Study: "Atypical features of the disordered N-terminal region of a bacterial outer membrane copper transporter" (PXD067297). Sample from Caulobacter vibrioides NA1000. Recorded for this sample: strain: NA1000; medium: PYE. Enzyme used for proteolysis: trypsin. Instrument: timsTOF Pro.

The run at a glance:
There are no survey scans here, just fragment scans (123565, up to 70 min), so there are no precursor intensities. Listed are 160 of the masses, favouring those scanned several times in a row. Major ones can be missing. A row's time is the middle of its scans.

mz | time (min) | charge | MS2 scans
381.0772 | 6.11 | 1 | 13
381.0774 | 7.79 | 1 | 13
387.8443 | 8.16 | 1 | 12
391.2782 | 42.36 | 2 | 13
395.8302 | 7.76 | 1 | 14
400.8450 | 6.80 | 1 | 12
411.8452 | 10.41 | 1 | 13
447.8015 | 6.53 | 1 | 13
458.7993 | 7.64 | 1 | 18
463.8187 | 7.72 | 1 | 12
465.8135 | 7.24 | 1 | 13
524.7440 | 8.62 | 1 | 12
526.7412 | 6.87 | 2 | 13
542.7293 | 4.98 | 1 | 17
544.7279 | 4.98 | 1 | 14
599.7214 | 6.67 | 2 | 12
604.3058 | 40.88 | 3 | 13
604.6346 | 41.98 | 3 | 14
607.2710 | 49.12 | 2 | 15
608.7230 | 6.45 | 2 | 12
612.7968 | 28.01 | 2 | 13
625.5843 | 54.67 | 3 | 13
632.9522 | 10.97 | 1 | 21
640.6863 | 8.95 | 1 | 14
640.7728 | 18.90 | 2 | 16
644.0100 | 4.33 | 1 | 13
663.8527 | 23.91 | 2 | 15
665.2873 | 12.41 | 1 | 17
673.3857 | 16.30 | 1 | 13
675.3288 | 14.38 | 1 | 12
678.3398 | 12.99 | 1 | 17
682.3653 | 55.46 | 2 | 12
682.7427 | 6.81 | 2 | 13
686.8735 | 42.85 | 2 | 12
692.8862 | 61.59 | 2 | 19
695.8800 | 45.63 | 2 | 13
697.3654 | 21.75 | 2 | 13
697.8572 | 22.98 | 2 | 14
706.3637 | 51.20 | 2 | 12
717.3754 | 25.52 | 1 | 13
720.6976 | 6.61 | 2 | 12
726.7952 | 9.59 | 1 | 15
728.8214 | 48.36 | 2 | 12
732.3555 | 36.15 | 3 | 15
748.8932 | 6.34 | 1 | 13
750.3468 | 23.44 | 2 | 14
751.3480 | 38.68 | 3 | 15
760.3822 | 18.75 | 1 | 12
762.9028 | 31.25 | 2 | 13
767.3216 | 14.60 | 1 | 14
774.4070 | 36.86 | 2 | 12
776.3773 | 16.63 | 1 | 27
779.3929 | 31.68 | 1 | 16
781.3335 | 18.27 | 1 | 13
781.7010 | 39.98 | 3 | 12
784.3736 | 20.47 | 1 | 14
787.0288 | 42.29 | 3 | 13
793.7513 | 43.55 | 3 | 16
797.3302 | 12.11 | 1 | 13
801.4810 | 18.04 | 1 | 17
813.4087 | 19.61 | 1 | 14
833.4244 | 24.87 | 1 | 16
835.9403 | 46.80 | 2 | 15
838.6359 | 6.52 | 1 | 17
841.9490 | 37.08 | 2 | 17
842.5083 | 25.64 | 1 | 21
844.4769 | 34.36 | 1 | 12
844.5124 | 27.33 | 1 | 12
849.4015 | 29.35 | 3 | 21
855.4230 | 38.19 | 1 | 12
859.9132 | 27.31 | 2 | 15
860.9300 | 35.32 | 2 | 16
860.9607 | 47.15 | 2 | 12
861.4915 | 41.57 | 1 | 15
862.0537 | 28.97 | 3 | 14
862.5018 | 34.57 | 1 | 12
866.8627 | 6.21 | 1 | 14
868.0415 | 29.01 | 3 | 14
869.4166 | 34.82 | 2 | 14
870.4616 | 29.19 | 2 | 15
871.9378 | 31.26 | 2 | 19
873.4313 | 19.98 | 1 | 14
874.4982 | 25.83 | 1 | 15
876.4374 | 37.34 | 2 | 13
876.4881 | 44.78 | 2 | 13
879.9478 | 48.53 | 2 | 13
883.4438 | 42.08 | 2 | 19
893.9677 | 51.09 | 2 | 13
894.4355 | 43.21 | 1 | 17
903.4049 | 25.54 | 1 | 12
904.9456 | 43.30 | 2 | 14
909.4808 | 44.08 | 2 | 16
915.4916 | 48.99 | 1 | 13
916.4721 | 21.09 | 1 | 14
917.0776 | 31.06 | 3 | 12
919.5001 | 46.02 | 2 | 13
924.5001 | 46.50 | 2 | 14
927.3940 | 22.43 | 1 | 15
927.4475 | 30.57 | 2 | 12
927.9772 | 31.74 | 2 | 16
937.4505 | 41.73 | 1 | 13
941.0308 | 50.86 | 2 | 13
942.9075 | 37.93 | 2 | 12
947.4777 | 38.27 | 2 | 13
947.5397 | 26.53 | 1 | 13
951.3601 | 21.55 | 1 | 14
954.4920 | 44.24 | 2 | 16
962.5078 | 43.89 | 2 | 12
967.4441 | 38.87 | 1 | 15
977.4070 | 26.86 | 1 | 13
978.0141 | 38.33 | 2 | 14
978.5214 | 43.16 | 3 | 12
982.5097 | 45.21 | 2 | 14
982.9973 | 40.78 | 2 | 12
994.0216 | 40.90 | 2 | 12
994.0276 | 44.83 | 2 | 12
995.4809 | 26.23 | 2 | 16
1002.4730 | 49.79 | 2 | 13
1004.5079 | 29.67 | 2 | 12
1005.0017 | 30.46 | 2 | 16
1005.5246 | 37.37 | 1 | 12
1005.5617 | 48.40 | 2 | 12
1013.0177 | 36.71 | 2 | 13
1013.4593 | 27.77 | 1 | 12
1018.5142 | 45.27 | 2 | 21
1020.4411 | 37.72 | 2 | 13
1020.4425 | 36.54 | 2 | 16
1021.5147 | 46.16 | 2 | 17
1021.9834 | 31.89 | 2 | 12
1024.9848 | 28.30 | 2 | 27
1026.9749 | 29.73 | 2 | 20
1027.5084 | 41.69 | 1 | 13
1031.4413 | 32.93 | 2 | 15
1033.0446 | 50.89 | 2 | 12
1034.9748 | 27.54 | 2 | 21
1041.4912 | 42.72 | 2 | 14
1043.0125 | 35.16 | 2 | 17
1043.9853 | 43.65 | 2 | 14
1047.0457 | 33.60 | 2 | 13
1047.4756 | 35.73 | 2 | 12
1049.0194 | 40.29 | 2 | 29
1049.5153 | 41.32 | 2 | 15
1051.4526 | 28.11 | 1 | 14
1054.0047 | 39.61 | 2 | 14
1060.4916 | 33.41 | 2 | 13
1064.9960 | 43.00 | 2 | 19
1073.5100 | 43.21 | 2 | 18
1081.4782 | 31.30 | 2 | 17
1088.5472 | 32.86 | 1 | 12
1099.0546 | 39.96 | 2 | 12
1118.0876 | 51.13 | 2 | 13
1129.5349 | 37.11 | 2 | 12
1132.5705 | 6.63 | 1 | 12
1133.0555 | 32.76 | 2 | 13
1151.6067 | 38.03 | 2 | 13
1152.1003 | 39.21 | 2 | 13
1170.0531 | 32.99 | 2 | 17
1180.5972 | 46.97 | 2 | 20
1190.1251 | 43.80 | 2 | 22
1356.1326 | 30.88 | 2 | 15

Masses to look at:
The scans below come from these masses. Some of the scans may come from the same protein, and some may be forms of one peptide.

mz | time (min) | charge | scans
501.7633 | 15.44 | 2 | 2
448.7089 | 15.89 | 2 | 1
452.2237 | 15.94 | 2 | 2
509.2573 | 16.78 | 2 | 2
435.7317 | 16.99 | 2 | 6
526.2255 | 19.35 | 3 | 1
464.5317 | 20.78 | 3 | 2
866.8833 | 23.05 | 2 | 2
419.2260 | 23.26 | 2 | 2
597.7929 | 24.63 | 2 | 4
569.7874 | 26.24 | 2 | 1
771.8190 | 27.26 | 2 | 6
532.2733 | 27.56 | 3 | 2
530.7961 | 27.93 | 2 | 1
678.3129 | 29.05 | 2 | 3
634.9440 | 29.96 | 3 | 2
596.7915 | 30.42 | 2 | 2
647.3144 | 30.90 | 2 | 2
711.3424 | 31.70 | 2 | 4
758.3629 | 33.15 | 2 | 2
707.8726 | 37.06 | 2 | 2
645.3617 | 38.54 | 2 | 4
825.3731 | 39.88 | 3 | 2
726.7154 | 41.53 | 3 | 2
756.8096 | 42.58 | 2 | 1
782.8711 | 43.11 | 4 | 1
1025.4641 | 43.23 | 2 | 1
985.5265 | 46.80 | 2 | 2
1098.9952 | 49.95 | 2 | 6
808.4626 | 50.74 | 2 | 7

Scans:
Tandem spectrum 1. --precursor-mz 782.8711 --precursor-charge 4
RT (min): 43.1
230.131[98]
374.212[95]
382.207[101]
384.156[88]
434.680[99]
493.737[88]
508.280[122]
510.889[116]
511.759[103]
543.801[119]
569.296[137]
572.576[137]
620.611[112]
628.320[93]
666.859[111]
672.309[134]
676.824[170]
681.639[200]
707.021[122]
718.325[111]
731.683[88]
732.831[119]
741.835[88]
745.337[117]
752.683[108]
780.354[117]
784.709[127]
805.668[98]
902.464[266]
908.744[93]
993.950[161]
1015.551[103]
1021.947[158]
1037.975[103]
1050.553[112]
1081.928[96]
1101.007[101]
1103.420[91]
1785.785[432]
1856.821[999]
Peptide call: YEDHDAYGAHTLGQVGAAWALNDNATVLR
Chance of being right: 0.60
Lower-ranked matches: none
From: Vitamin B12 receptor (CCNA_01826, A0A0H3C7I0), if the peptide is right
Marked peaks: {"y9++": 508.280, "y10++": 543.801, "y11-NH3++": 628.320, "b19+++": 681.639, "y8": 902.464, "y9": 1015.551, "b19++": 1021.947, "b17": 1785.785, "b18": 1856.821}

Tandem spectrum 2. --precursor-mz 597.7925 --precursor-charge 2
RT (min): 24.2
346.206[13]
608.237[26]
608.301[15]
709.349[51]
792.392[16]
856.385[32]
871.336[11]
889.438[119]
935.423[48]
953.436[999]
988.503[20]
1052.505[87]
Peptide call: AAVPM[Oxidation]TFDAAGK
Chance of being right: 0.99
Lower-ranked matches: none
From: Vitamin B12 receptor (CCNA_01826, A0A0H3C7I0)
Marked peaks: {"y4": 346.206, "PM[Oxidation]TFD internal": 608.237, "y6": 608.301, "y7": 709.349, "y8": 856.385, "y9-CH4SO": 889.438, "y9-H2O": 935.423, "y9": 953.436, "y10-CH4SO": 988.503, "y10": 1052.505}

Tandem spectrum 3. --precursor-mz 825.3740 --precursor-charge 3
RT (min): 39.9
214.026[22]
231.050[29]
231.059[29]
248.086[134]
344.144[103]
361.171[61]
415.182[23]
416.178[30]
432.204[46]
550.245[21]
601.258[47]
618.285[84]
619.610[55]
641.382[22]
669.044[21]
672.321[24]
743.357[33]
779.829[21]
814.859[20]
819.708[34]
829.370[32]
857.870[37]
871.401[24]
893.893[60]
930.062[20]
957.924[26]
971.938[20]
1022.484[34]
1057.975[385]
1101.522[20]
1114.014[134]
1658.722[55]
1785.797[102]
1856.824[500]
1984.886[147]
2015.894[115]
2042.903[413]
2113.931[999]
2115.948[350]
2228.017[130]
Peptide call: YEDHDAYGAHTLGQVGAAWALND
Chance of being right: 0.90
Lower-ranked matches: none
From: Vitamin B12 receptor (CCNA_01826, A0A0H3C7I0)
Marked peaks: {"y2-NH3": 231.059, "y2": 248.086, "y3-NH3": 344.144, "y3": 361.171, "y4-NH3": 415.182, "y4": 432.204, "y5-NH3": 601.258, "y5": 618.285, "b14++": 779.829, "p-NH3+++": 819.708, "b15++": 829.370, "b16++": 857.870, "y11": 1101.522, "b21++": 1114.014, "b17": 1785.797, "b18": 1856.824, "b19": 2042.903, "b20": 2113.931}

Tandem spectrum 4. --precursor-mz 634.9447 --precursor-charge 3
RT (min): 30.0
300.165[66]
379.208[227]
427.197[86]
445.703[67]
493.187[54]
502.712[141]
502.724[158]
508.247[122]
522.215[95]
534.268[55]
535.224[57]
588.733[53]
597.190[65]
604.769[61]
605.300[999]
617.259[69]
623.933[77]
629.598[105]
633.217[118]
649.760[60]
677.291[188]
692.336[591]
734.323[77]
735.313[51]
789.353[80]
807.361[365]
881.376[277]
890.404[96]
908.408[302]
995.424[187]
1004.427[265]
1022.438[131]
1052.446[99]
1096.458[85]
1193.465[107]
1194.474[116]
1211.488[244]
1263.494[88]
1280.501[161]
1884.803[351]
Peptide call: GKNDFDGFNTDSPEFGR
Chance of being right: 0.99
Lower-ranked matches: none
From: Vitamin B12 receptor (CCNA_01826, A0A0H3C7I0)
Marked peaks: {"b3": 300.165, "y3": 379.208, "y8-H2O++": 445.703, "y9-H2O++": 502.724, "y4": 508.247, "y14+++": 535.224, "y11-H2O++": 604.769, "y5": 605.300, "b12++": 649.760, "b6": 677.291, "y6": 692.336, "b7": 734.323, "y7-H2O": 789.353, "y7": 807.361, "b8": 881.376, "y8-H2O": 890.404, "y8": 908.408, "b9": 995.424, "y9-H2O": 1004.427, "y9": 1022.438, "b10": 1096.458, "b11-H2O": 1193.465, "b11-NH3": 1194.474, "b11": 1211.488, "b12-H2O": 1280.501}

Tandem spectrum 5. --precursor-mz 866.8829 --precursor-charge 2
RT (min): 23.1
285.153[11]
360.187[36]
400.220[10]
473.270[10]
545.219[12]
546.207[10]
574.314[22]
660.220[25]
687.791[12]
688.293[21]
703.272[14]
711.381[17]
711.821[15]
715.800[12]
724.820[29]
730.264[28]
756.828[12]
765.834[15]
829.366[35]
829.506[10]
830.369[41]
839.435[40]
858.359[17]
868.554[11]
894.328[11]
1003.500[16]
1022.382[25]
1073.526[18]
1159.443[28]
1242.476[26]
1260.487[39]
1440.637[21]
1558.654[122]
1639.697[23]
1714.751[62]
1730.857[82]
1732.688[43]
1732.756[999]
Peptide call: YEDHDAYGAHTLGQVG
Chance of being right: 0.99
Lower-ranked matches: none
From: Vitamin B12 receptor (CCNA_01826, A0A0H3C7I0)
Marked peaks: {"y3-H2O": 285.153, "y4": 360.187, "TLGQ internal": 400.220, "y5": 473.270, "y6": 574.314, "b5": 660.220, "y7": 711.381, "y14-H2O++": 711.821, "b13++": 715.800, "b15++": 829.366, "y9": 839.435, "p-NH3++": 858.359, "b7": 894.328, "b9": 1022.382, "y11": 1073.526, "b10": 1159.443, "b11-H2O": 1242.476, "b11": 1260.487, "y14": 1440.637, "b14": 1558.654, "b15-H2O": 1639.697, "p": 1732.756}

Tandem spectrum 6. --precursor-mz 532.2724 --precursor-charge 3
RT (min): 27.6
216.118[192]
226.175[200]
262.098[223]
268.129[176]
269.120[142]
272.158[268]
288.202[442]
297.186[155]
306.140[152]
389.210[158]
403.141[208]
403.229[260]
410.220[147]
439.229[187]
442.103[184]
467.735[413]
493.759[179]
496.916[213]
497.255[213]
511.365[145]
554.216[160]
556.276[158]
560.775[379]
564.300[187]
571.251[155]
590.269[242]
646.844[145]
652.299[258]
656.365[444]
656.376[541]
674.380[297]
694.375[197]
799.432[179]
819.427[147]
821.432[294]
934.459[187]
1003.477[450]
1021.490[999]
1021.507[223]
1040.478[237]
Peptide call: ANTVAVSDYATVDLR
Chance of being right: 0.55
Lower-ranked matches: none
From: Vitamin B12 receptor (CCNA_01826, A0A0H3C7I0), if the peptide is right
Marked peaks: {"b3-H2O": 269.120, "y2": 288.202, "y3": 403.229, "y7-H2O++": 410.220, "b5-H2O": 439.229, "y8-H2O++": 467.735, "y10-H2O++": 560.775, "y6-H2O": 656.376, "y6": 674.380, "y7-H2O": 819.427, "y8-H2O": 934.459, "y9-H2O": 1021.490}

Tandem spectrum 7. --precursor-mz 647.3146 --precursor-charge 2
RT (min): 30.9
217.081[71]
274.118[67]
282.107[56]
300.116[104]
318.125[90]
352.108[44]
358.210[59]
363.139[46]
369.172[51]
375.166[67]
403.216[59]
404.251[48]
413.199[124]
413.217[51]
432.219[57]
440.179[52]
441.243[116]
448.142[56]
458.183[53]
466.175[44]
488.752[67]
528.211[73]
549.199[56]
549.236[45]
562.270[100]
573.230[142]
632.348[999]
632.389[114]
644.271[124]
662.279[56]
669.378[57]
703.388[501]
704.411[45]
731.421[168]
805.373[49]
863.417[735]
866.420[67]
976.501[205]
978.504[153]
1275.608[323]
Peptide call: TDTIC[Carbamidomethyl]APGGVFR
Chance of being right: 0.90
Lower-ranked matches: none
From: Vitamin B12 receptor (CCNA_01826, A0A0H3C7I0)
Marked peaks: {"b2": 217.081, "b3-H2O": 300.116, "b3": 318.125, "TIC[Carbamidomethyl] internal": 375.166, "b4-H2O": 413.199, "y9++": 488.752, "b5-H2O": 573.230, "y6": 632.348, "b6-H2O": 644.271, "b6": 662.279, "y7": 703.388, "y8": 863.417, "y9": 976.501}

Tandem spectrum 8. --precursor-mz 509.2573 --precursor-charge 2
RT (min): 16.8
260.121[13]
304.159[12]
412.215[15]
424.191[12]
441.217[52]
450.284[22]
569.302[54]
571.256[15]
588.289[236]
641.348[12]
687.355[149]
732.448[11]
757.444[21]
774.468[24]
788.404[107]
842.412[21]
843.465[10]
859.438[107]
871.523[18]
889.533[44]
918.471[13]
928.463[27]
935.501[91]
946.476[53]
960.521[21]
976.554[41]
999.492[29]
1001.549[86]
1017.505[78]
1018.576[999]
Peptide call: ASATVFHRE
Chance of being right: 0.99
Lower-ranked matches: none
From: Vitamin B12 receptor (CCNA_01826, A0A0H3C7I0)
Marked peaks: {"y2": 304.159, "b5-H2O": 412.215, "y3-NH3": 424.191, "y3": 441.217, "y4-NH3": 571.256, "y4": 588.289, "y5": 687.355, "y6": 788.404, "y7-NH3": 842.412, "y7": 859.438, "y8-H2O": 928.463, "y8": 946.476, "p": 1017.505}

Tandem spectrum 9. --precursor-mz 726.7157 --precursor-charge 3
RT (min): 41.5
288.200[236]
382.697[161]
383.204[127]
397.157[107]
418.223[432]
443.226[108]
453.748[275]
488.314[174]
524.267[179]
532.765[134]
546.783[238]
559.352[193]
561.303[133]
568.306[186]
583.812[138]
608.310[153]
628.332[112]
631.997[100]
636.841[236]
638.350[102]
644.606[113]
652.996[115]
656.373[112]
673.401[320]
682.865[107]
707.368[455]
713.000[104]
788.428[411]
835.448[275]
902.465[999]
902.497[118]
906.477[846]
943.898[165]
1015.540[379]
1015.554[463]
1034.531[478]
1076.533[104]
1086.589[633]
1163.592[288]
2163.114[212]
Peptide call: AHTLGQVGAAWALNDNATVLR
Chance of being right: 0.99
Lower-ranked matches: none
From: Vitamin B12 receptor (CCNA_01826, A0A0H3C7I0)
Marked peaks: {"y2": 288.200, "b9++": 418.223, "y8-NH3++": 443.226, "b10++": 453.748, "y4": 488.314, "b11++": 546.783, "y5": 559.352, "b6": 608.310, "y11-NH3++": 628.332, "y11++": 636.841, "y6-NH3": 656.373, "y6": 673.401, "y7": 788.428, "b9": 835.448, "y8": 902.465, "b10": 906.477, "y9": 1015.554, "y10": 1086.589, "b12": 1163.592}

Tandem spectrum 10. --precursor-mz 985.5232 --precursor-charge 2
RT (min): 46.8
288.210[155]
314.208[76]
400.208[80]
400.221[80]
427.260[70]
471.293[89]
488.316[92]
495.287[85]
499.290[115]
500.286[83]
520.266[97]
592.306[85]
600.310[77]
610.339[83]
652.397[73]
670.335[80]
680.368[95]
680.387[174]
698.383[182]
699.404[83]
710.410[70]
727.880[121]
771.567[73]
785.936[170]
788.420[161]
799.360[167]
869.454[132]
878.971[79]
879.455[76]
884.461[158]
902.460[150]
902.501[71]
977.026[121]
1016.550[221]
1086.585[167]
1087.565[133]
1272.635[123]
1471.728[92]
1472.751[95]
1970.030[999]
Compared with scan 9, this peptide measures about 208.09 Da lighter. The peaks in common include scan 9's y4, y7, y8 and y10. Shifted by that mass: scan 9's b6 to 400.221 (b4 here), b10 to 698.383 (b8 here).
Peptide call: TLGQVGAAWALNDNATVLR
Chance of being right: 0.90
Lower-ranked matches: none
From: Vitamin B12 receptor (CCNA_01826, A0A0H3C7I0)
Marked peaks: {"TVL internal": 314.208, "b4": 400.221, "y4-NH3": 471.293, "y4": 488.316, "b5": 499.290, "b8-H2O": 680.368, "b8": 698.383, "y14-NH3++": 727.880, "y15++": 785.936, "y7": 788.420, "y17-H2O++": 869.454, "b9": 884.461, "y8": 902.460, "p-NH3++": 977.026, "y10": 1086.585}

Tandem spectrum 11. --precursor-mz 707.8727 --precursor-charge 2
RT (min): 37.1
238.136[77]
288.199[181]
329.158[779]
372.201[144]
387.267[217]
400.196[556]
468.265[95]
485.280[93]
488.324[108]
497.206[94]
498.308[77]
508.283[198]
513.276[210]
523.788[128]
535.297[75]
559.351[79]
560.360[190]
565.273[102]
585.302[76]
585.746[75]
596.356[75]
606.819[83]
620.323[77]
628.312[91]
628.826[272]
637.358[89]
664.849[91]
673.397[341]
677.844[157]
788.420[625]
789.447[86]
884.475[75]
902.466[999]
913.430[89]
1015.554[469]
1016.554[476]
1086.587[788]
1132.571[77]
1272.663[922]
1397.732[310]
Compared with scan 10, the neutral mass is about 555.30 Da lighter. Recurring here: that scan's y4, y7, y8 and y10. Moved by the same mass, divided by the ion's charge: scan 10's b9 to 329.158 (b3 here), y15++ to 508.283 (y9++ here).
Peptide call: AAWALNDNATVLR
Chance of being right: 0.99
Lower-ranked matches: none
From: Vitamin B12 receptor (CCNA_01826, A0A0H3C7I0)
Marked peaks: {"y2": 288.199, "b3": 329.158, "a4": 372.201, "y3": 387.267, "b4": 400.196, "y4": 488.324, "y9++": 508.283, "b5": 513.276, "y5": 559.351, "y11-NH3++": 628.312, "y6": 673.397, "y7": 788.420, "y8": 902.466, "y9": 1015.554, "y9 isotope": 1016.554, "y10": 1086.587, "y11": 1272.663}

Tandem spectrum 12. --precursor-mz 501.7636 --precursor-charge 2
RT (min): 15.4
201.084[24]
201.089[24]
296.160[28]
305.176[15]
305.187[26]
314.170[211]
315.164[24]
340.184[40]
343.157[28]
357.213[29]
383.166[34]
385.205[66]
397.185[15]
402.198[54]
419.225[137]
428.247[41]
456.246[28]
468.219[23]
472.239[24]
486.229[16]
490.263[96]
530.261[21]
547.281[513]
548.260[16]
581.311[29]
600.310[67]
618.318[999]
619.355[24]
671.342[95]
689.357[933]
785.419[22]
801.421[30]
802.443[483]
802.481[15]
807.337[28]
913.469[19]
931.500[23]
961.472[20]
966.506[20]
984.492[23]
Peptide call: AELAAGANTGK
Chance of being right: 0.99
Lower-ranked matches: none
From: Vitamin B12 receptor (CCNA_01826, A0A0H3C7I0)
Marked peaks: {"b2": 201.089, "b3-H2O": 296.160, "y3": 305.187, "b3": 314.170, "a4": 357.213, "b4": 385.205, "y4-NH3": 402.198, "y4": 419.225, "b5": 456.246, "y5": 490.263, "y6-NH3": 530.261, "y6": 547.281, "y7-H2O": 600.310, "y7": 618.318, "y8-H2O": 671.342, "y8": 689.357, "y9-NH3": 785.419, "y9": 802.443, "y10-H2O": 913.469, "y10": 931.500}

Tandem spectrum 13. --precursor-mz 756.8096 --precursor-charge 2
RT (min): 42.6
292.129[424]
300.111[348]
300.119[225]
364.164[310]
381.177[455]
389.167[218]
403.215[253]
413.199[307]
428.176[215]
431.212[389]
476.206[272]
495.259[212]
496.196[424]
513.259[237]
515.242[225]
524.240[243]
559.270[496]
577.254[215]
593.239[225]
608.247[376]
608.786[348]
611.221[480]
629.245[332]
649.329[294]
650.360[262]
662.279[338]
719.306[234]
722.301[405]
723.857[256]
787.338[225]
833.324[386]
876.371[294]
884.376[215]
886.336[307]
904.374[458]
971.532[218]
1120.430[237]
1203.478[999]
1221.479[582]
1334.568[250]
Peptide call: FFSC[Carbamidomethyl]SFGATDTIC[Carbamidomethyl]
Chance of being right: 0.99
Lower-ranked matches: none
From: Vitamin B12 receptor (CCNA_01826, A0A0H3C7I0)
Marked peaks: {"y2": 292.129, "b3-H2O": 364.164, "ATDT internal": 389.167, "TDTI internal": 431.212, "b5-H2O": 611.221, "b5": 629.245, "y6-H2O": 662.279, "y7-H2O": 719.306, "b7": 833.324, "a8": 876.371, "y8": 884.376, "b8-H2O": 886.336, "b8": 904.374, "b10": 1120.430, "b11-H2O": 1203.478, "b11": 1221.479, "b12": 1334.568}

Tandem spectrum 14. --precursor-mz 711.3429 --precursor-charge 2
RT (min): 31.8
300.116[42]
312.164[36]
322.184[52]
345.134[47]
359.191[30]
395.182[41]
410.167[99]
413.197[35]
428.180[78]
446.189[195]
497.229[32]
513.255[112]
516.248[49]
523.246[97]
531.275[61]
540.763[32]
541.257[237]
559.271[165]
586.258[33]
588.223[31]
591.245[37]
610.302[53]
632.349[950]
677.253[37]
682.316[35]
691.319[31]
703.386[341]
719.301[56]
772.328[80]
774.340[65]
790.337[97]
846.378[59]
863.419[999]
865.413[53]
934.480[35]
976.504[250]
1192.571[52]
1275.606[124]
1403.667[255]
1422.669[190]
Compared with scan 7, this peptide measures about 128.06 Da heavier. Recurring here: scan 7's y6, y7, y8 and y9. Moved by the same mass: that scan's b2 to 345.134 (b4 here), b3 to 446.189 (b5 here), b6 to 790.337 (b8 here).
Peptide call: GATDTIC[Carbamidomethyl]APGGVFR
Chance of being right: 0.99
Lower-ranked matches: none
From: Vitamin B12 receptor (CCNA_01826, A0A0H3C7I0)
Marked peaks: {"y2": 322.184, "b4": 345.134, "b5-H2O": 428.180, "b5": 446.189, "a6": 531.275, "b6-H2O": 541.257, "b6": 559.271, "y6": 632.349, "y7": 703.386, "b7": 719.301, "b8-H2O": 772.328, "b8": 790.337, "y8-NH3": 846.378, "y8": 863.419, "y9": 976.504, "y11": 1192.571, "y12-H2O": 1275.606}

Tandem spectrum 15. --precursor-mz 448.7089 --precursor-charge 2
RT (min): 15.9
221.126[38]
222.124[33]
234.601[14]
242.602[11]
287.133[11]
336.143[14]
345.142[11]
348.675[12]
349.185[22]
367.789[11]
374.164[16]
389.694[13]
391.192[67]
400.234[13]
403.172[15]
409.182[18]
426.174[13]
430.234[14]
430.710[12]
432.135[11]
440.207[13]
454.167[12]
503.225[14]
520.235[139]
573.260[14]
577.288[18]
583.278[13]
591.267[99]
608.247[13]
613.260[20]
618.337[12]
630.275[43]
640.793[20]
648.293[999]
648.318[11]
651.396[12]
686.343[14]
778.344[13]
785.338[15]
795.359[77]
Peptide call: TFGAESER
Chance of being right: 0.99
Lower-ranked matches: none
From: Vitamin B12 receptor (CCNA_01826, A0A0H3C7I0)
Marked peaks: {"a2": 221.126, "y2-NH3": 287.133, "GAES internal": 345.142, "y3-NH3": 374.164, "y3": 391.192, "y4": 520.235, "y5-H2O": 573.260, "y5": 591.267, "y6": 648.293, "y7": 795.359}

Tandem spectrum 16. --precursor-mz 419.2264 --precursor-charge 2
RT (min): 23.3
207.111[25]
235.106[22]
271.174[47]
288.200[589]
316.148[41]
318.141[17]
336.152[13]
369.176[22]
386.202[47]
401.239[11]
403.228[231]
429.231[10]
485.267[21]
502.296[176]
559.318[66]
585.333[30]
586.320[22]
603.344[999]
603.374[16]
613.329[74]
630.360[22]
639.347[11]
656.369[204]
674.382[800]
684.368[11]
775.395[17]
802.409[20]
Peptide call: YATVDLR
Chance of being right: 0.99
Lower-ranked matches: none
From: Vitamin B12 receptor (CCNA_01826, A0A0H3C7I0)
Marked peaks: {"a2": 207.111, "b2": 235.106, "y2-NH3": 271.174, "y2": 288.200, "TVD internal": 316.148, "b3-H2O": 318.141, "b3": 336.152, "y3-NH3": 386.202, "y3": 403.228, "TVDL internal": 429.231, "y4-NH3": 485.267, "y4": 502.296, "y5-H2O": 585.333, "y5-NH3": 586.320, "y5": 603.344, "y6-H2O": 656.369, "y6": 674.382}

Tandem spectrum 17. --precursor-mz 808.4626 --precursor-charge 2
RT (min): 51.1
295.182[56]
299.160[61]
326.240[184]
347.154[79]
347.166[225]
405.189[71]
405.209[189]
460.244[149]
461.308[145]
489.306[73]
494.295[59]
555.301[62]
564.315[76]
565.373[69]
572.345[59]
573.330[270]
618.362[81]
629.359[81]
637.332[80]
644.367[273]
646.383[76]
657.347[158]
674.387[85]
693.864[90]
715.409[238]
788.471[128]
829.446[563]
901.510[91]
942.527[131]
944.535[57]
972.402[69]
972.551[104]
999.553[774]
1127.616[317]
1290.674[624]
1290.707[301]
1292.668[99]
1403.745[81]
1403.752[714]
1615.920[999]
Peptide call: LVIYQGLNAALLDGR
Chance of being right: 0.99
Lower-ranked matches: none
From: Vitamin B12 receptor (CCNA_01826, A0A0H3C7I0)
Marked peaks: {"b3": 326.240, "y3": 347.166, "IYQ internal": 405.209, "y4": 460.244, "a4": 461.308, "b4": 489.306, "y11-H2O++": 555.301, "y11++": 564.315, "y5": 573.330, "y12-NH3++": 637.332, "y6": 644.367, "b6": 674.387, "y13-NH3++": 693.864, "y7": 715.409, "y8": 829.446, "b8": 901.510, "y9": 942.527, "b9": 972.551, "y10": 999.553, "y11": 1127.616, "y12": 1290.674, "y13": 1403.752, "p": 1615.920}

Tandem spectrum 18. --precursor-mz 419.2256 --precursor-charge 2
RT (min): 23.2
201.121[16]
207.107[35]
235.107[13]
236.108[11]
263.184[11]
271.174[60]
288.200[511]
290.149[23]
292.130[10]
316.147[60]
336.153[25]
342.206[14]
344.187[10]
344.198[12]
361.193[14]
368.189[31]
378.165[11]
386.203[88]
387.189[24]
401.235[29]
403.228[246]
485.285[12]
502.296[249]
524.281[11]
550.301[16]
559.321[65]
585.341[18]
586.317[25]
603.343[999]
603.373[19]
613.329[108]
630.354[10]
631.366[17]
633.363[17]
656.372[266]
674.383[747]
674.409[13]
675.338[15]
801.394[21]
The same precursor as scan 16 and at about the same time. Shared peaks include scan 16's b2, b3, y2, y3, y4, y5 and y6.
Peptide call: YATVDLR
Chance of being right: 0.99
Lower-ranked matches: none
From: Vitamin B12 receptor (CCNA_01826, A0A0H3C7I0)
Marked peaks: {"TV internal": 201.121, "b2": 235.107, "y2-NH3": 271.174, "y2": 288.200, "TVD internal": 316.147, "b3": 336.153, "y3-NH3": 386.203, "ATVD internal": 387.189, "y3": 403.228, "y4": 502.296, "y5-H2O": 585.341, "y5-NH3": 586.317, "y5": 603.343, "y6-H2O": 656.372, "y6": 674.383}

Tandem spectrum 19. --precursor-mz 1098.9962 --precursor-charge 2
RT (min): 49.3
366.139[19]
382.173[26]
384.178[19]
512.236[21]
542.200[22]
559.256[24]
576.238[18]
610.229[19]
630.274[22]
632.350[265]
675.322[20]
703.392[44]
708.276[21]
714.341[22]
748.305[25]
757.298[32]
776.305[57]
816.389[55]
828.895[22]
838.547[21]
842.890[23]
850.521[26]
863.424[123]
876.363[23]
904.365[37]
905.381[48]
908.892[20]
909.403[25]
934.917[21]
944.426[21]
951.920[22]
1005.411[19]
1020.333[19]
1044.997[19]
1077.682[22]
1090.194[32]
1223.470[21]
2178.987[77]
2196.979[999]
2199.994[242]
Relative to scan 14, this peptide measures about 775.31 Da heavier. Recurring here: scan 14's y6, y7 and y8.
Peptide call: FFSC[Carbamidomethyl]SFGATDTIC[Carbamidomethyl]APGGVFR
Chance of being right: 0.90
Lower-ranked matches: none
From: Vitamin B12 receptor (CCNA_01826, A0A0H3C7I0)
Marked peaks: {"b3": 382.173, "b4": 542.200, "y6": 632.350, "y7": 703.392, "a6": 748.305, "b6": 776.305, "y8": 863.424, "a8": 876.363, "b8": 904.365, "y18++": 951.920, "b9": 1005.411, "p": 2196.979}

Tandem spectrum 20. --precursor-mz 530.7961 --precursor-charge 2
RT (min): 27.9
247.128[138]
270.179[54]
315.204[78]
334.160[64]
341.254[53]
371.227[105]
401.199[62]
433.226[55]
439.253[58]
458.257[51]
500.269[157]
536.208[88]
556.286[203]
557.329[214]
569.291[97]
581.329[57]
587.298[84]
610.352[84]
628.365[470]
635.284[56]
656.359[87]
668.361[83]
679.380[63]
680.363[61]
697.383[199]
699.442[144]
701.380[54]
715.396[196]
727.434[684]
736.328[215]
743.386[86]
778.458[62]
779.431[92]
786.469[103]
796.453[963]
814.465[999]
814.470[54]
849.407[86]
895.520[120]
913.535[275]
Peptide call: VKLTDAVSVE
Chance of being right: 0.99
Lower-ranked matches: none
From: Vitamin B12 receptor (CCNA_01826, A0A0H3C7I0)
Marked peaks: {"y2": 247.128, "y3": 334.160, "b3": 341.254, "y4": 433.226, "KLTD internal": 458.257, "b5": 557.329, "b6-H2O": 610.352, "b6": 628.365, "a7": 699.442, "b7": 727.434, "a8": 786.469, "b8-H2O": 796.453, "b8": 814.465, "b9-H2O": 895.520, "b9": 913.535}

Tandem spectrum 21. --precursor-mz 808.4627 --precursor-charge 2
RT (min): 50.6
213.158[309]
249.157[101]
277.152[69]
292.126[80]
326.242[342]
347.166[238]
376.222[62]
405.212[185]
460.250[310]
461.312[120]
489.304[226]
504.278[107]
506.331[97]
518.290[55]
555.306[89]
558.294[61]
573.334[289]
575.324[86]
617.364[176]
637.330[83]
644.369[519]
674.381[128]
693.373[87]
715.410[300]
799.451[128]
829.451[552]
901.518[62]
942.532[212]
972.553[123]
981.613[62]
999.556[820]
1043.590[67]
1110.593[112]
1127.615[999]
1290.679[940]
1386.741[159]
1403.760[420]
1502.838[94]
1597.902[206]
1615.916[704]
The same precursor as scan 17. Recurring here: that scan's y6, y7, y8, y9, y10, y11, y12 and y13.
Peptide call: LVIYQGLNAALLDGR
Chance of being right: 0.99
Lower-ranked matches: none
From: Vitamin B12 receptor (CCNA_01826, A0A0H3C7I0)
Marked peaks: {"b2": 213.158, "IY-CO internal": 249.157, "IY internal": 277.152, "YQ internal": 292.126, "b3": 326.242, "y3": 347.166, "VIY internal": 376.222, "IYQ internal": 405.212, "y4": 460.250, "a4": 461.312, "b4": 489.304, "VIYQ internal": 504.278, "y11-H2O++": 555.306, "y5": 573.334, "b5": 617.364, "y12-NH3++": 637.330, "y6": 644.369, "b6": 674.381, "y13-H2O++": 693.373, "y7": 715.410, "p-H2O++": 799.451, "y8": 829.451, "b8": 901.518, "y9": 942.532, "b9": 972.553, "y10": 999.556, "b10": 1043.590, "y11-NH3": 1110.593, "y11": 1127.615, "y12": 1290.679, "y13-NH3": 1386.741, "y13": 1403.760, "y14": 1502.838, "p": 1615.916}

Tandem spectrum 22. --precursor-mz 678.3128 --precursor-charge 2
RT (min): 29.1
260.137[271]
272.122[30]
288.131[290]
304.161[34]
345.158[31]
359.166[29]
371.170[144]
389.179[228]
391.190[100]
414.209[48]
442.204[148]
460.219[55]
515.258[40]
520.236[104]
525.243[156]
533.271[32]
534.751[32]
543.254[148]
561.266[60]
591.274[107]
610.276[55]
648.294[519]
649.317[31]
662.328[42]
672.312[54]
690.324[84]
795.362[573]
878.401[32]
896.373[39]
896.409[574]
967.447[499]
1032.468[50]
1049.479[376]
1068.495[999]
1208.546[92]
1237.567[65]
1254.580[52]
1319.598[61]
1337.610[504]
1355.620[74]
Against scan 15, this peptide measures about 459.21 Da heavier. The peaks in common include scan 15's y3, y4, y5, y6 and y7.
Peptide call: TWTATFGAESER
Chance of being right: 0.99
Lower-ranked matches: none
From: Vitamin B12 receptor (CCNA_01826, A0A0H3C7I0)
Marked peaks: {"a2": 260.137, "b2": 288.131, "y2": 304.161, "b3-H2O": 371.170, "b3": 389.179, "y3": 391.190, "b4-H2O": 442.204, "b4": 460.219, "y4": 520.236, "a5": 533.271, "y10++": 534.751, "b5-H2O": 543.254, "b5": 561.266, "y5": 591.274, "y6": 648.294, "b6-H2O": 690.324, "y7": 795.362, "y8-H2O": 878.401, "y8": 896.409, "y9": 967.447, "y10": 1068.495, "y11": 1254.580, "p": 1355.620}

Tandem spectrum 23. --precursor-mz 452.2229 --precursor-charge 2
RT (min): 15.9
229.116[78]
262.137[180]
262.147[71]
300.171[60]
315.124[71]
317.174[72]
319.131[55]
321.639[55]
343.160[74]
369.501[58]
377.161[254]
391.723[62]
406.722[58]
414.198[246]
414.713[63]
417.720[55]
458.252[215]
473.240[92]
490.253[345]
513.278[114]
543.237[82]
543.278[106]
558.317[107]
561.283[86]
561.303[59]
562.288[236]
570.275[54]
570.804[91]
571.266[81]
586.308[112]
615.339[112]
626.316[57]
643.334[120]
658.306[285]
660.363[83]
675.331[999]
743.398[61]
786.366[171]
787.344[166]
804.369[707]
Peptide call: VENALDKD
Chance of being right: 0.99
Lower-ranked matches: none
From: Vitamin B12 receptor (CCNA_01826, A0A0H3C7I0)
Marked peaks: {"b2": 229.116, "y2": 262.137, "b3": 343.160, "y3": 377.161, "b4": 414.198, "y4": 490.253, "y5-H2O": 543.278, "y5": 561.283, "y6-NH3": 658.306, "y6": 675.331, "y7-H2O": 786.366, "y7-NH3": 787.344, "y7": 804.369}

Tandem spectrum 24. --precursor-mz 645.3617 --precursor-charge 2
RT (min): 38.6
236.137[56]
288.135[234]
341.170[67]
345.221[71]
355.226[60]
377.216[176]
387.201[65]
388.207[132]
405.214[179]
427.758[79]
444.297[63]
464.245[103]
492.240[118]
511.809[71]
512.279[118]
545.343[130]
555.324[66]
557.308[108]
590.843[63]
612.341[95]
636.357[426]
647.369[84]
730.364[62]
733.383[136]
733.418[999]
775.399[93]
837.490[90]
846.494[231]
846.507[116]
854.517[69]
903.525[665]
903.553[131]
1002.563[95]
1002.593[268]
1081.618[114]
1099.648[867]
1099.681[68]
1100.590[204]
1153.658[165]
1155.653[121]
Peptide call: W[Trp->Kynurenin]PVGLSTTVAVR
Chance of being right: 0.90
Lower-ranked matches: none
From: Vitamin B12 receptor (CCNA_01826, A0A0H3C7I0)
Marked peaks: {"b2": 288.135, "y3": 345.221, "b3": 387.201, "y4": 444.297, "y5": 545.343, "b5": 557.308, "p-H2O++": 636.357, "y7": 733.418, "y8": 846.507, "y9": 903.525, "y10": 1002.593, "y11": 1099.648}

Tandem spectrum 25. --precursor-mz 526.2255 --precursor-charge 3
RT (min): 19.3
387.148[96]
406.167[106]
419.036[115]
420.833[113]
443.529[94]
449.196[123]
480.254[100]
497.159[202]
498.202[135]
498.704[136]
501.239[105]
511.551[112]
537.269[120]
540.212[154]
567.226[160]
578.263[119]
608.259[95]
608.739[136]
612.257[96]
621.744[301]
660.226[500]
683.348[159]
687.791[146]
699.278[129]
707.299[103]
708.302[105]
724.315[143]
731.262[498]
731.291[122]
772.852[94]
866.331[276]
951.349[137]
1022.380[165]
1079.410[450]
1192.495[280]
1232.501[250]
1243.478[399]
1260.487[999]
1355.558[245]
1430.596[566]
Against scan 5, this peptide measures about 156.10 Da lighter. Recurring here: that scan's b5, b9 and b11. Shifted by that mass: that scan's y9 to 683.348 (y7 here).
Peptide call: YEDHDAYGAHTLGQ
Chance of being right: 0.99
Lower-ranked matches: none
From: Vitamin B12 receptor (CCNA_01826, A0A0H3C7I0)
Marked peaks: {"EDHD internal": 497.159, "y5-H2O": 537.269, "b11-H2O++": 621.744, "b5": 660.226, "y7": 683.348, "y13++": 707.299, "b6": 731.262, "b8": 951.349, "b9": 1022.380, "a11": 1232.501, "b11": 1260.487, "b12-H2O": 1355.558, "b13": 1430.596}

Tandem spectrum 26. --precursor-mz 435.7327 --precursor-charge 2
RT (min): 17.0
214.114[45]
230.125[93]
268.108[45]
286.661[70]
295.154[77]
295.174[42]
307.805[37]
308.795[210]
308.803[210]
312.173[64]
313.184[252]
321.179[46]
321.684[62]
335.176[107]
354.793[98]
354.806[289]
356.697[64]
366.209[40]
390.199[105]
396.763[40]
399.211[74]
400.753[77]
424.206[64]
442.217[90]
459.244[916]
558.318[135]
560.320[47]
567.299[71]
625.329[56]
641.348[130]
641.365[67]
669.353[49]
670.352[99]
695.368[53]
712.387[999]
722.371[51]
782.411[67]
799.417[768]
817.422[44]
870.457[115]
Relative to scan 8, this peptide measures about 147.05 Da lighter. Moved by the same mass: that scan's y6 to 641.348 (y5 here), y7 to 712.387 (y6 here), y8 to 799.417 (y7 here).
Peptide call: ASAT[Dehydrated]VFHR
Chance of being right: 0.90
Lower-ranked matches: none
From: Vitamin B12 receptor (CCNA_01826, A0A0H3C7I0)
Marked peaks: {"y2-NH3": 295.154, "y2": 312.173, "y5++": 321.179, "y6++": 356.697, "y3-NH3": 442.217, "y3": 459.244, "y4": 558.318, "y5": 641.348, "y6": 712.387, "y7": 799.417, "p": 870.457}

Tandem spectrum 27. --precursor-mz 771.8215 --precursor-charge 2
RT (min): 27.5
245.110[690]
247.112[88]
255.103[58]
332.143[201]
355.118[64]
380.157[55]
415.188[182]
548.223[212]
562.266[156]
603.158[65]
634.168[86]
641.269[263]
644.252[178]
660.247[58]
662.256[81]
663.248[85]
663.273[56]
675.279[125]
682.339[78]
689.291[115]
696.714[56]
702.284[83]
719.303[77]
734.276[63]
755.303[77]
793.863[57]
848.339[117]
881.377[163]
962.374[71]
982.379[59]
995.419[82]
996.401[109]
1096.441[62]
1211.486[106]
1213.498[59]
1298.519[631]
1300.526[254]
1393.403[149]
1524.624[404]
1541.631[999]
Compared with scan 4, this peptide measures about 360.18 Da lighter. The peaks in common include that scan's b8, b9, b10 and b11. Shifted by that mass: scan 4's y5 to 245.110 (y2 here), y6 to 332.143 (y3 here), y8 to 548.223 (y5 here), y9 to 662.256 (y6 here).
Peptide call: GKNDFDGFNTDSPE
Chance of being right: 0.90
Lower-ranked matches: none
From: Vitamin B12 receptor (CCNA_01826, A0A0H3C7I0)
Marked peaks: {"y2": 245.110, "y3": 332.143, "b4": 415.188, "y5": 548.223, "b5": 562.266, "y6-H2O": 644.252, "b6-NH3": 660.247, "y6": 662.256, "b13-H2O++": 689.291, "y8-H2O": 848.339, "b8": 881.377, "b9": 995.419, "b10": 1096.441, "b11": 1211.486, "b12": 1298.519}

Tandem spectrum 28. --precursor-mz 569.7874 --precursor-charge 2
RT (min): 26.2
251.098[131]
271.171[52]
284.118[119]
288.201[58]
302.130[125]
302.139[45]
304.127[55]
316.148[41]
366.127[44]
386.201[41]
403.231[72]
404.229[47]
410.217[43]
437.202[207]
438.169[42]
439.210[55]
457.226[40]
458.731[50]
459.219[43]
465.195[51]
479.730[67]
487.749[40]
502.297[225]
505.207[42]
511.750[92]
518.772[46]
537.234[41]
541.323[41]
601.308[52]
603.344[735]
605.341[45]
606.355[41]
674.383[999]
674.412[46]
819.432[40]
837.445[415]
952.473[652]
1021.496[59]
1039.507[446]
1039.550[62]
Relative to scan 16, the neutral mass is about 301.12 Da heavier. Shared peaks include that scan's y2, y3, y4, y5 and y6.
Peptide call: VSDYATVDLR
Chance of being right: 0.99
Lower-ranked matches: none
From: Vitamin B12 receptor (CCNA_01826, A0A0H3C7I0)
Marked peaks: {"y2-NH3": 271.171, "y2": 288.201, "b3": 302.139, "TVD internal": 316.148, "SDY internal": 366.127, "y3-NH3": 386.201, "y3": 403.231, "y7-H2O++": 410.217, "a4": 437.202, "b4": 465.195, "y4": 502.297, "y9-NH3++": 511.750, "y5": 603.344, "y6": 674.383, "y7-H2O": 819.432, "y7": 837.445, "y8": 952.473, "y9-H2O": 1021.496, "y9": 1039.507}

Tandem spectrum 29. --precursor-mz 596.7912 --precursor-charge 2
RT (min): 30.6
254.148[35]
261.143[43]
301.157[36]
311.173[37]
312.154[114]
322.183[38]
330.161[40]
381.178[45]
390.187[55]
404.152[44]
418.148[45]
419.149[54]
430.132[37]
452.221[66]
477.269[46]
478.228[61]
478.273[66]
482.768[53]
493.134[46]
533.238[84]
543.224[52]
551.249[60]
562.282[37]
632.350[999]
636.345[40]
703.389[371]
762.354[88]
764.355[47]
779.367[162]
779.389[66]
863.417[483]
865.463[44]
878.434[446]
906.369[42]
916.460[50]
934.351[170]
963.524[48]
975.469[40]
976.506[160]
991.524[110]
Compared with scan 7, the neutral mass is about 101.05 Da lighter. Shared peaks include scan 7's y6, y7, y8 and y9.
Peptide call: DTIC[Carbamidomethyl]APGGVFR
Chance of being right: 0.99
Lower-ranked matches: none
From: Vitamin B12 receptor (CCNA_01826, A0A0H3C7I0)
Marked peaks: {"PGGV internal": 311.173, "b3-H2O": 312.154, "y2": 322.183, "b3": 330.161, "y4": 478.273, "b5-H2O": 543.224, "y6": 632.350, "y7": 703.389, "y8": 863.417, "y9": 976.506}

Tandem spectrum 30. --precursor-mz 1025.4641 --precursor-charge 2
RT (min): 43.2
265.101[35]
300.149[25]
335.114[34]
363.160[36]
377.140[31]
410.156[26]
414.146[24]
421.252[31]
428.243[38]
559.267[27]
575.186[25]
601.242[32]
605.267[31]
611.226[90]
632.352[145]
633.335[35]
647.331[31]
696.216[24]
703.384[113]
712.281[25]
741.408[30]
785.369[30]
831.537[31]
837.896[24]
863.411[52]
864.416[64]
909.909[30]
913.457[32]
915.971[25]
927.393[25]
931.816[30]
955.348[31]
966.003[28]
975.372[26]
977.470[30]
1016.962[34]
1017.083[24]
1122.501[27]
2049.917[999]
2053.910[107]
Compared with scan 19, this peptide measures about 147.06 Da lighter. The peaks in common include scan 19's y6, y7 and y8.
Peptide call: FSC[Carbamidomethyl]SFGATDTIC[Carbamidomethyl]APGGVFR
Chance of being right: 0.60
Lower-ranked matches: none
From: Vitamin B12 receptor (CCNA_01826, A0A0H3C7I0), if the peptide is right
Marked peaks: {"y3": 421.252, "b5-H2O": 611.226, "y6": 632.352, "y7": 703.384, "y8": 863.411, "b9-H2O": 955.348, "p-NH3++": 1016.962, "p": 2049.917}

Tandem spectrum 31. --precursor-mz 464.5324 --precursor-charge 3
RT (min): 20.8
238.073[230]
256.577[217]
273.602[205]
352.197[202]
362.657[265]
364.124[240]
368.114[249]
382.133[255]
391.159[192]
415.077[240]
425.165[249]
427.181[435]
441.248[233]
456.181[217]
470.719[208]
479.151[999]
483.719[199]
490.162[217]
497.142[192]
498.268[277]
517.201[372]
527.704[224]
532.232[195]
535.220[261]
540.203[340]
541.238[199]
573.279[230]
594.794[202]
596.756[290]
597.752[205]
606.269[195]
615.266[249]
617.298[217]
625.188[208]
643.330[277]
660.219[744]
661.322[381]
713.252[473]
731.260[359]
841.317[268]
Compared with scan 25, this peptide measures about 185.08 Da lighter. Shared peaks include scan 25's b5 and b6. Shifted by that mass: scan 25's y7 to 498.268 (y5 here).
Peptide call: YEDHDAYGAHTL
Chance of being right: 0.90
Lower-ranked matches: none
From: Vitamin B12 receptor (CCNA_01826, A0A0H3C7I0)
Marked peaks: {"y3-H2O": 352.197, "EDH-H2O internal": 364.124, "EDH internal": 382.133, "y4": 441.248, "y9-H2O++": 483.719, "y5": 498.268, "y10-H2O++": 541.238, "y6-H2O": 643.330, "b5": 660.219, "y6": 661.322, "b6-H2O": 713.252, "b6": 731.260}

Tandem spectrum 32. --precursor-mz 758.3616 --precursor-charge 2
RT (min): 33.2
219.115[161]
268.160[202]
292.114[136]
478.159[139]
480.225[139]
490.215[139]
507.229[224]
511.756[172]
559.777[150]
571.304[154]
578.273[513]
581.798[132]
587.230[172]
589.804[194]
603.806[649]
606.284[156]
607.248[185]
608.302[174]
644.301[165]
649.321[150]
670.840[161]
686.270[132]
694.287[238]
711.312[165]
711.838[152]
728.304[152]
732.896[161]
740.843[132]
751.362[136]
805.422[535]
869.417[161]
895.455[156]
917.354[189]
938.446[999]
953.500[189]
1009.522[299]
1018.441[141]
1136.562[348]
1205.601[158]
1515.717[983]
Peptide call: AGYSQGFRAPGLYE
Chance of being right: 0.40
Lower-ranked matches: none
From: Vitamin B12 receptor (CCNA_01826, A0A0H3C7I0), if the peptide is right
Marked peaks: {"b5": 507.229, "y5": 578.273, "y11-H2O++": 603.806, "y6": 649.321, "b7-NH3": 694.287, "b7": 711.312, "y7": 805.422, "b9": 938.446, "y9": 1009.522, "b12": 1205.601, "p": 1515.717}

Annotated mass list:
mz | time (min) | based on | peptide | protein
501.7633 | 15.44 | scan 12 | AELAAGANTGK | Vitamin B12 receptor (A0A0H3C7I0)
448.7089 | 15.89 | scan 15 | TFGAESER | Vitamin B12 receptor (A0A0H3C7I0)
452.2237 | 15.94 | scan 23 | VENALDKD | Vitamin B12 receptor (A0A0H3C7I0)
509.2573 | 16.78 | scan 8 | ASATVFHRE | Vitamin B12 receptor (A0A0H3C7I0)
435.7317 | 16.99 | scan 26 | ASAT[Dehydrated]VFHR | Vitamin B12 receptor (A0A0H3C7I0)
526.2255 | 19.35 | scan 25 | YEDHDAYGAHTLGQ | Vitamin B12 receptor (A0A0H3C7I0)
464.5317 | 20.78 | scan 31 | YEDHDAYGAHTL | Vitamin B12 receptor (A0A0H3C7I0)
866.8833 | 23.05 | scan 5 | YEDHDAYGAHTLGQVG | Vitamin B12 receptor (A0A0H3C7I0)
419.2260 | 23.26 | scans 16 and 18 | YATVDLR | Vitamin B12 receptor (A0A0H3C7I0)
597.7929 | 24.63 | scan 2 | AAVPM[Oxidation]TFDAAGK | Vitamin B12 receptor (A0A0H3C7I0)
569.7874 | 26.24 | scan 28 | VSDYATVDLR | Vitamin B12 receptor (A0A0H3C7I0)
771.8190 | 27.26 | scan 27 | GKNDFDGFNTDSPE | Vitamin B12 receptor (A0A0H3C7I0)
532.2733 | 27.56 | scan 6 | ANTVAVSDYATVDLR (uncertain) | Vitamin B12 receptor (A0A0H3C7I0), if the peptide is right
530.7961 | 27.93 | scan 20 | VKLTDAVSVE | Vitamin B12 receptor (A0A0H3C7I0)
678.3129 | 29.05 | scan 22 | TWTATFGAESER | Vitamin B12 receptor (A0A0H3C7I0)
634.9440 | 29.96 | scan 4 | GKNDFDGFNTDSPEFGR | Vitamin B12 receptor (A0A0H3C7I0)
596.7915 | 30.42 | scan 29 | DTIC[Carbamidomethyl]APGGVFR | Vitamin B12 receptor (A0A0H3C7I0)
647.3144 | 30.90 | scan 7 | TDTIC[Carbamidomethyl]APGGVFR | Vitamin B12 receptor (A0A0H3C7I0)
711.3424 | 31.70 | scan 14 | GATDTIC[Carbamidomethyl]APGGVFR | Vitamin B12 receptor (A0A0H3C7I0)
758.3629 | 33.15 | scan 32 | AGYSQGFRAPGLYE (only a guess) | Vitamin B12 receptor (A0A0H3C7I0), if the peptide is right
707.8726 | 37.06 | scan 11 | AAWALNDNATVLR | Vitamin B12 receptor (A0A0H3C7I0)
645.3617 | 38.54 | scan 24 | W[Trp->Kynurenin]PVGLSTTVAVR | Vitamin B12 receptor (A0A0H3C7I0)
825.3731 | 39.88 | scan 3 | YEDHDAYGAHTLGQVGAAWALND | Vitamin B12 receptor (A0A0H3C7I0)
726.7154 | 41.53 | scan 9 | AHTLGQVGAAWALNDNATVLR | Vitamin B12 receptor (A0A0H3C7I0)
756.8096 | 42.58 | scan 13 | FFSC[Carbamidomethyl]SFGATDTIC[Carbamidomethyl] | Vitamin B12 receptor (A0A0H3C7I0)
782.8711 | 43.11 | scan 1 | YEDHDAYGAHTLGQVGAAWALNDNATVLR (uncertain) | Vitamin B12 receptor (A0A0H3C7I0), if the peptide is right
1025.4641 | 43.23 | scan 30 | FSC[Carbamidomethyl]SFGATDTIC[Carbamidomethyl]APGGVFR (uncertain) | Vitamin B12 receptor (A0A0H3C7I0), if the peptide is right
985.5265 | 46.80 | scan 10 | TLGQVGAAWALNDNATVLR | Vitamin B12 receptor (A0A0H3C7I0)
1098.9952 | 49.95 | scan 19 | FFSC[Carbamidomethyl]SFGATDTIC[Carbamidomethyl]APGGVFR | Vitamin B12 receptor (A0A0H3C7I0)
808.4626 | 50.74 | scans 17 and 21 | LVIYQGLNAALLDGR | Vitamin B12 receptor (A0A0H3C7I0)

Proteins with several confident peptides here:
- Scans 2, 3, 4, 5, 7, 8, 9, 10, 11, 12, 13, 14, 15, 16, 17, 18, 19, 20, 21, 22, 23, 24, 25, 26, 27, 28, 29 and 31: 26 peptides of Vitamin B12 receptor (CCNA_01826, A0A0H3C7I0). These scans cover residues 239-248, 256-272, 276-290, 312-323, 338-349, 396-424, 471-479, 486-505, 543-553, 571-582, 597-606 and 621-628 of its 650 residues. Scans 1, 6, 30 and 32 may belong here too.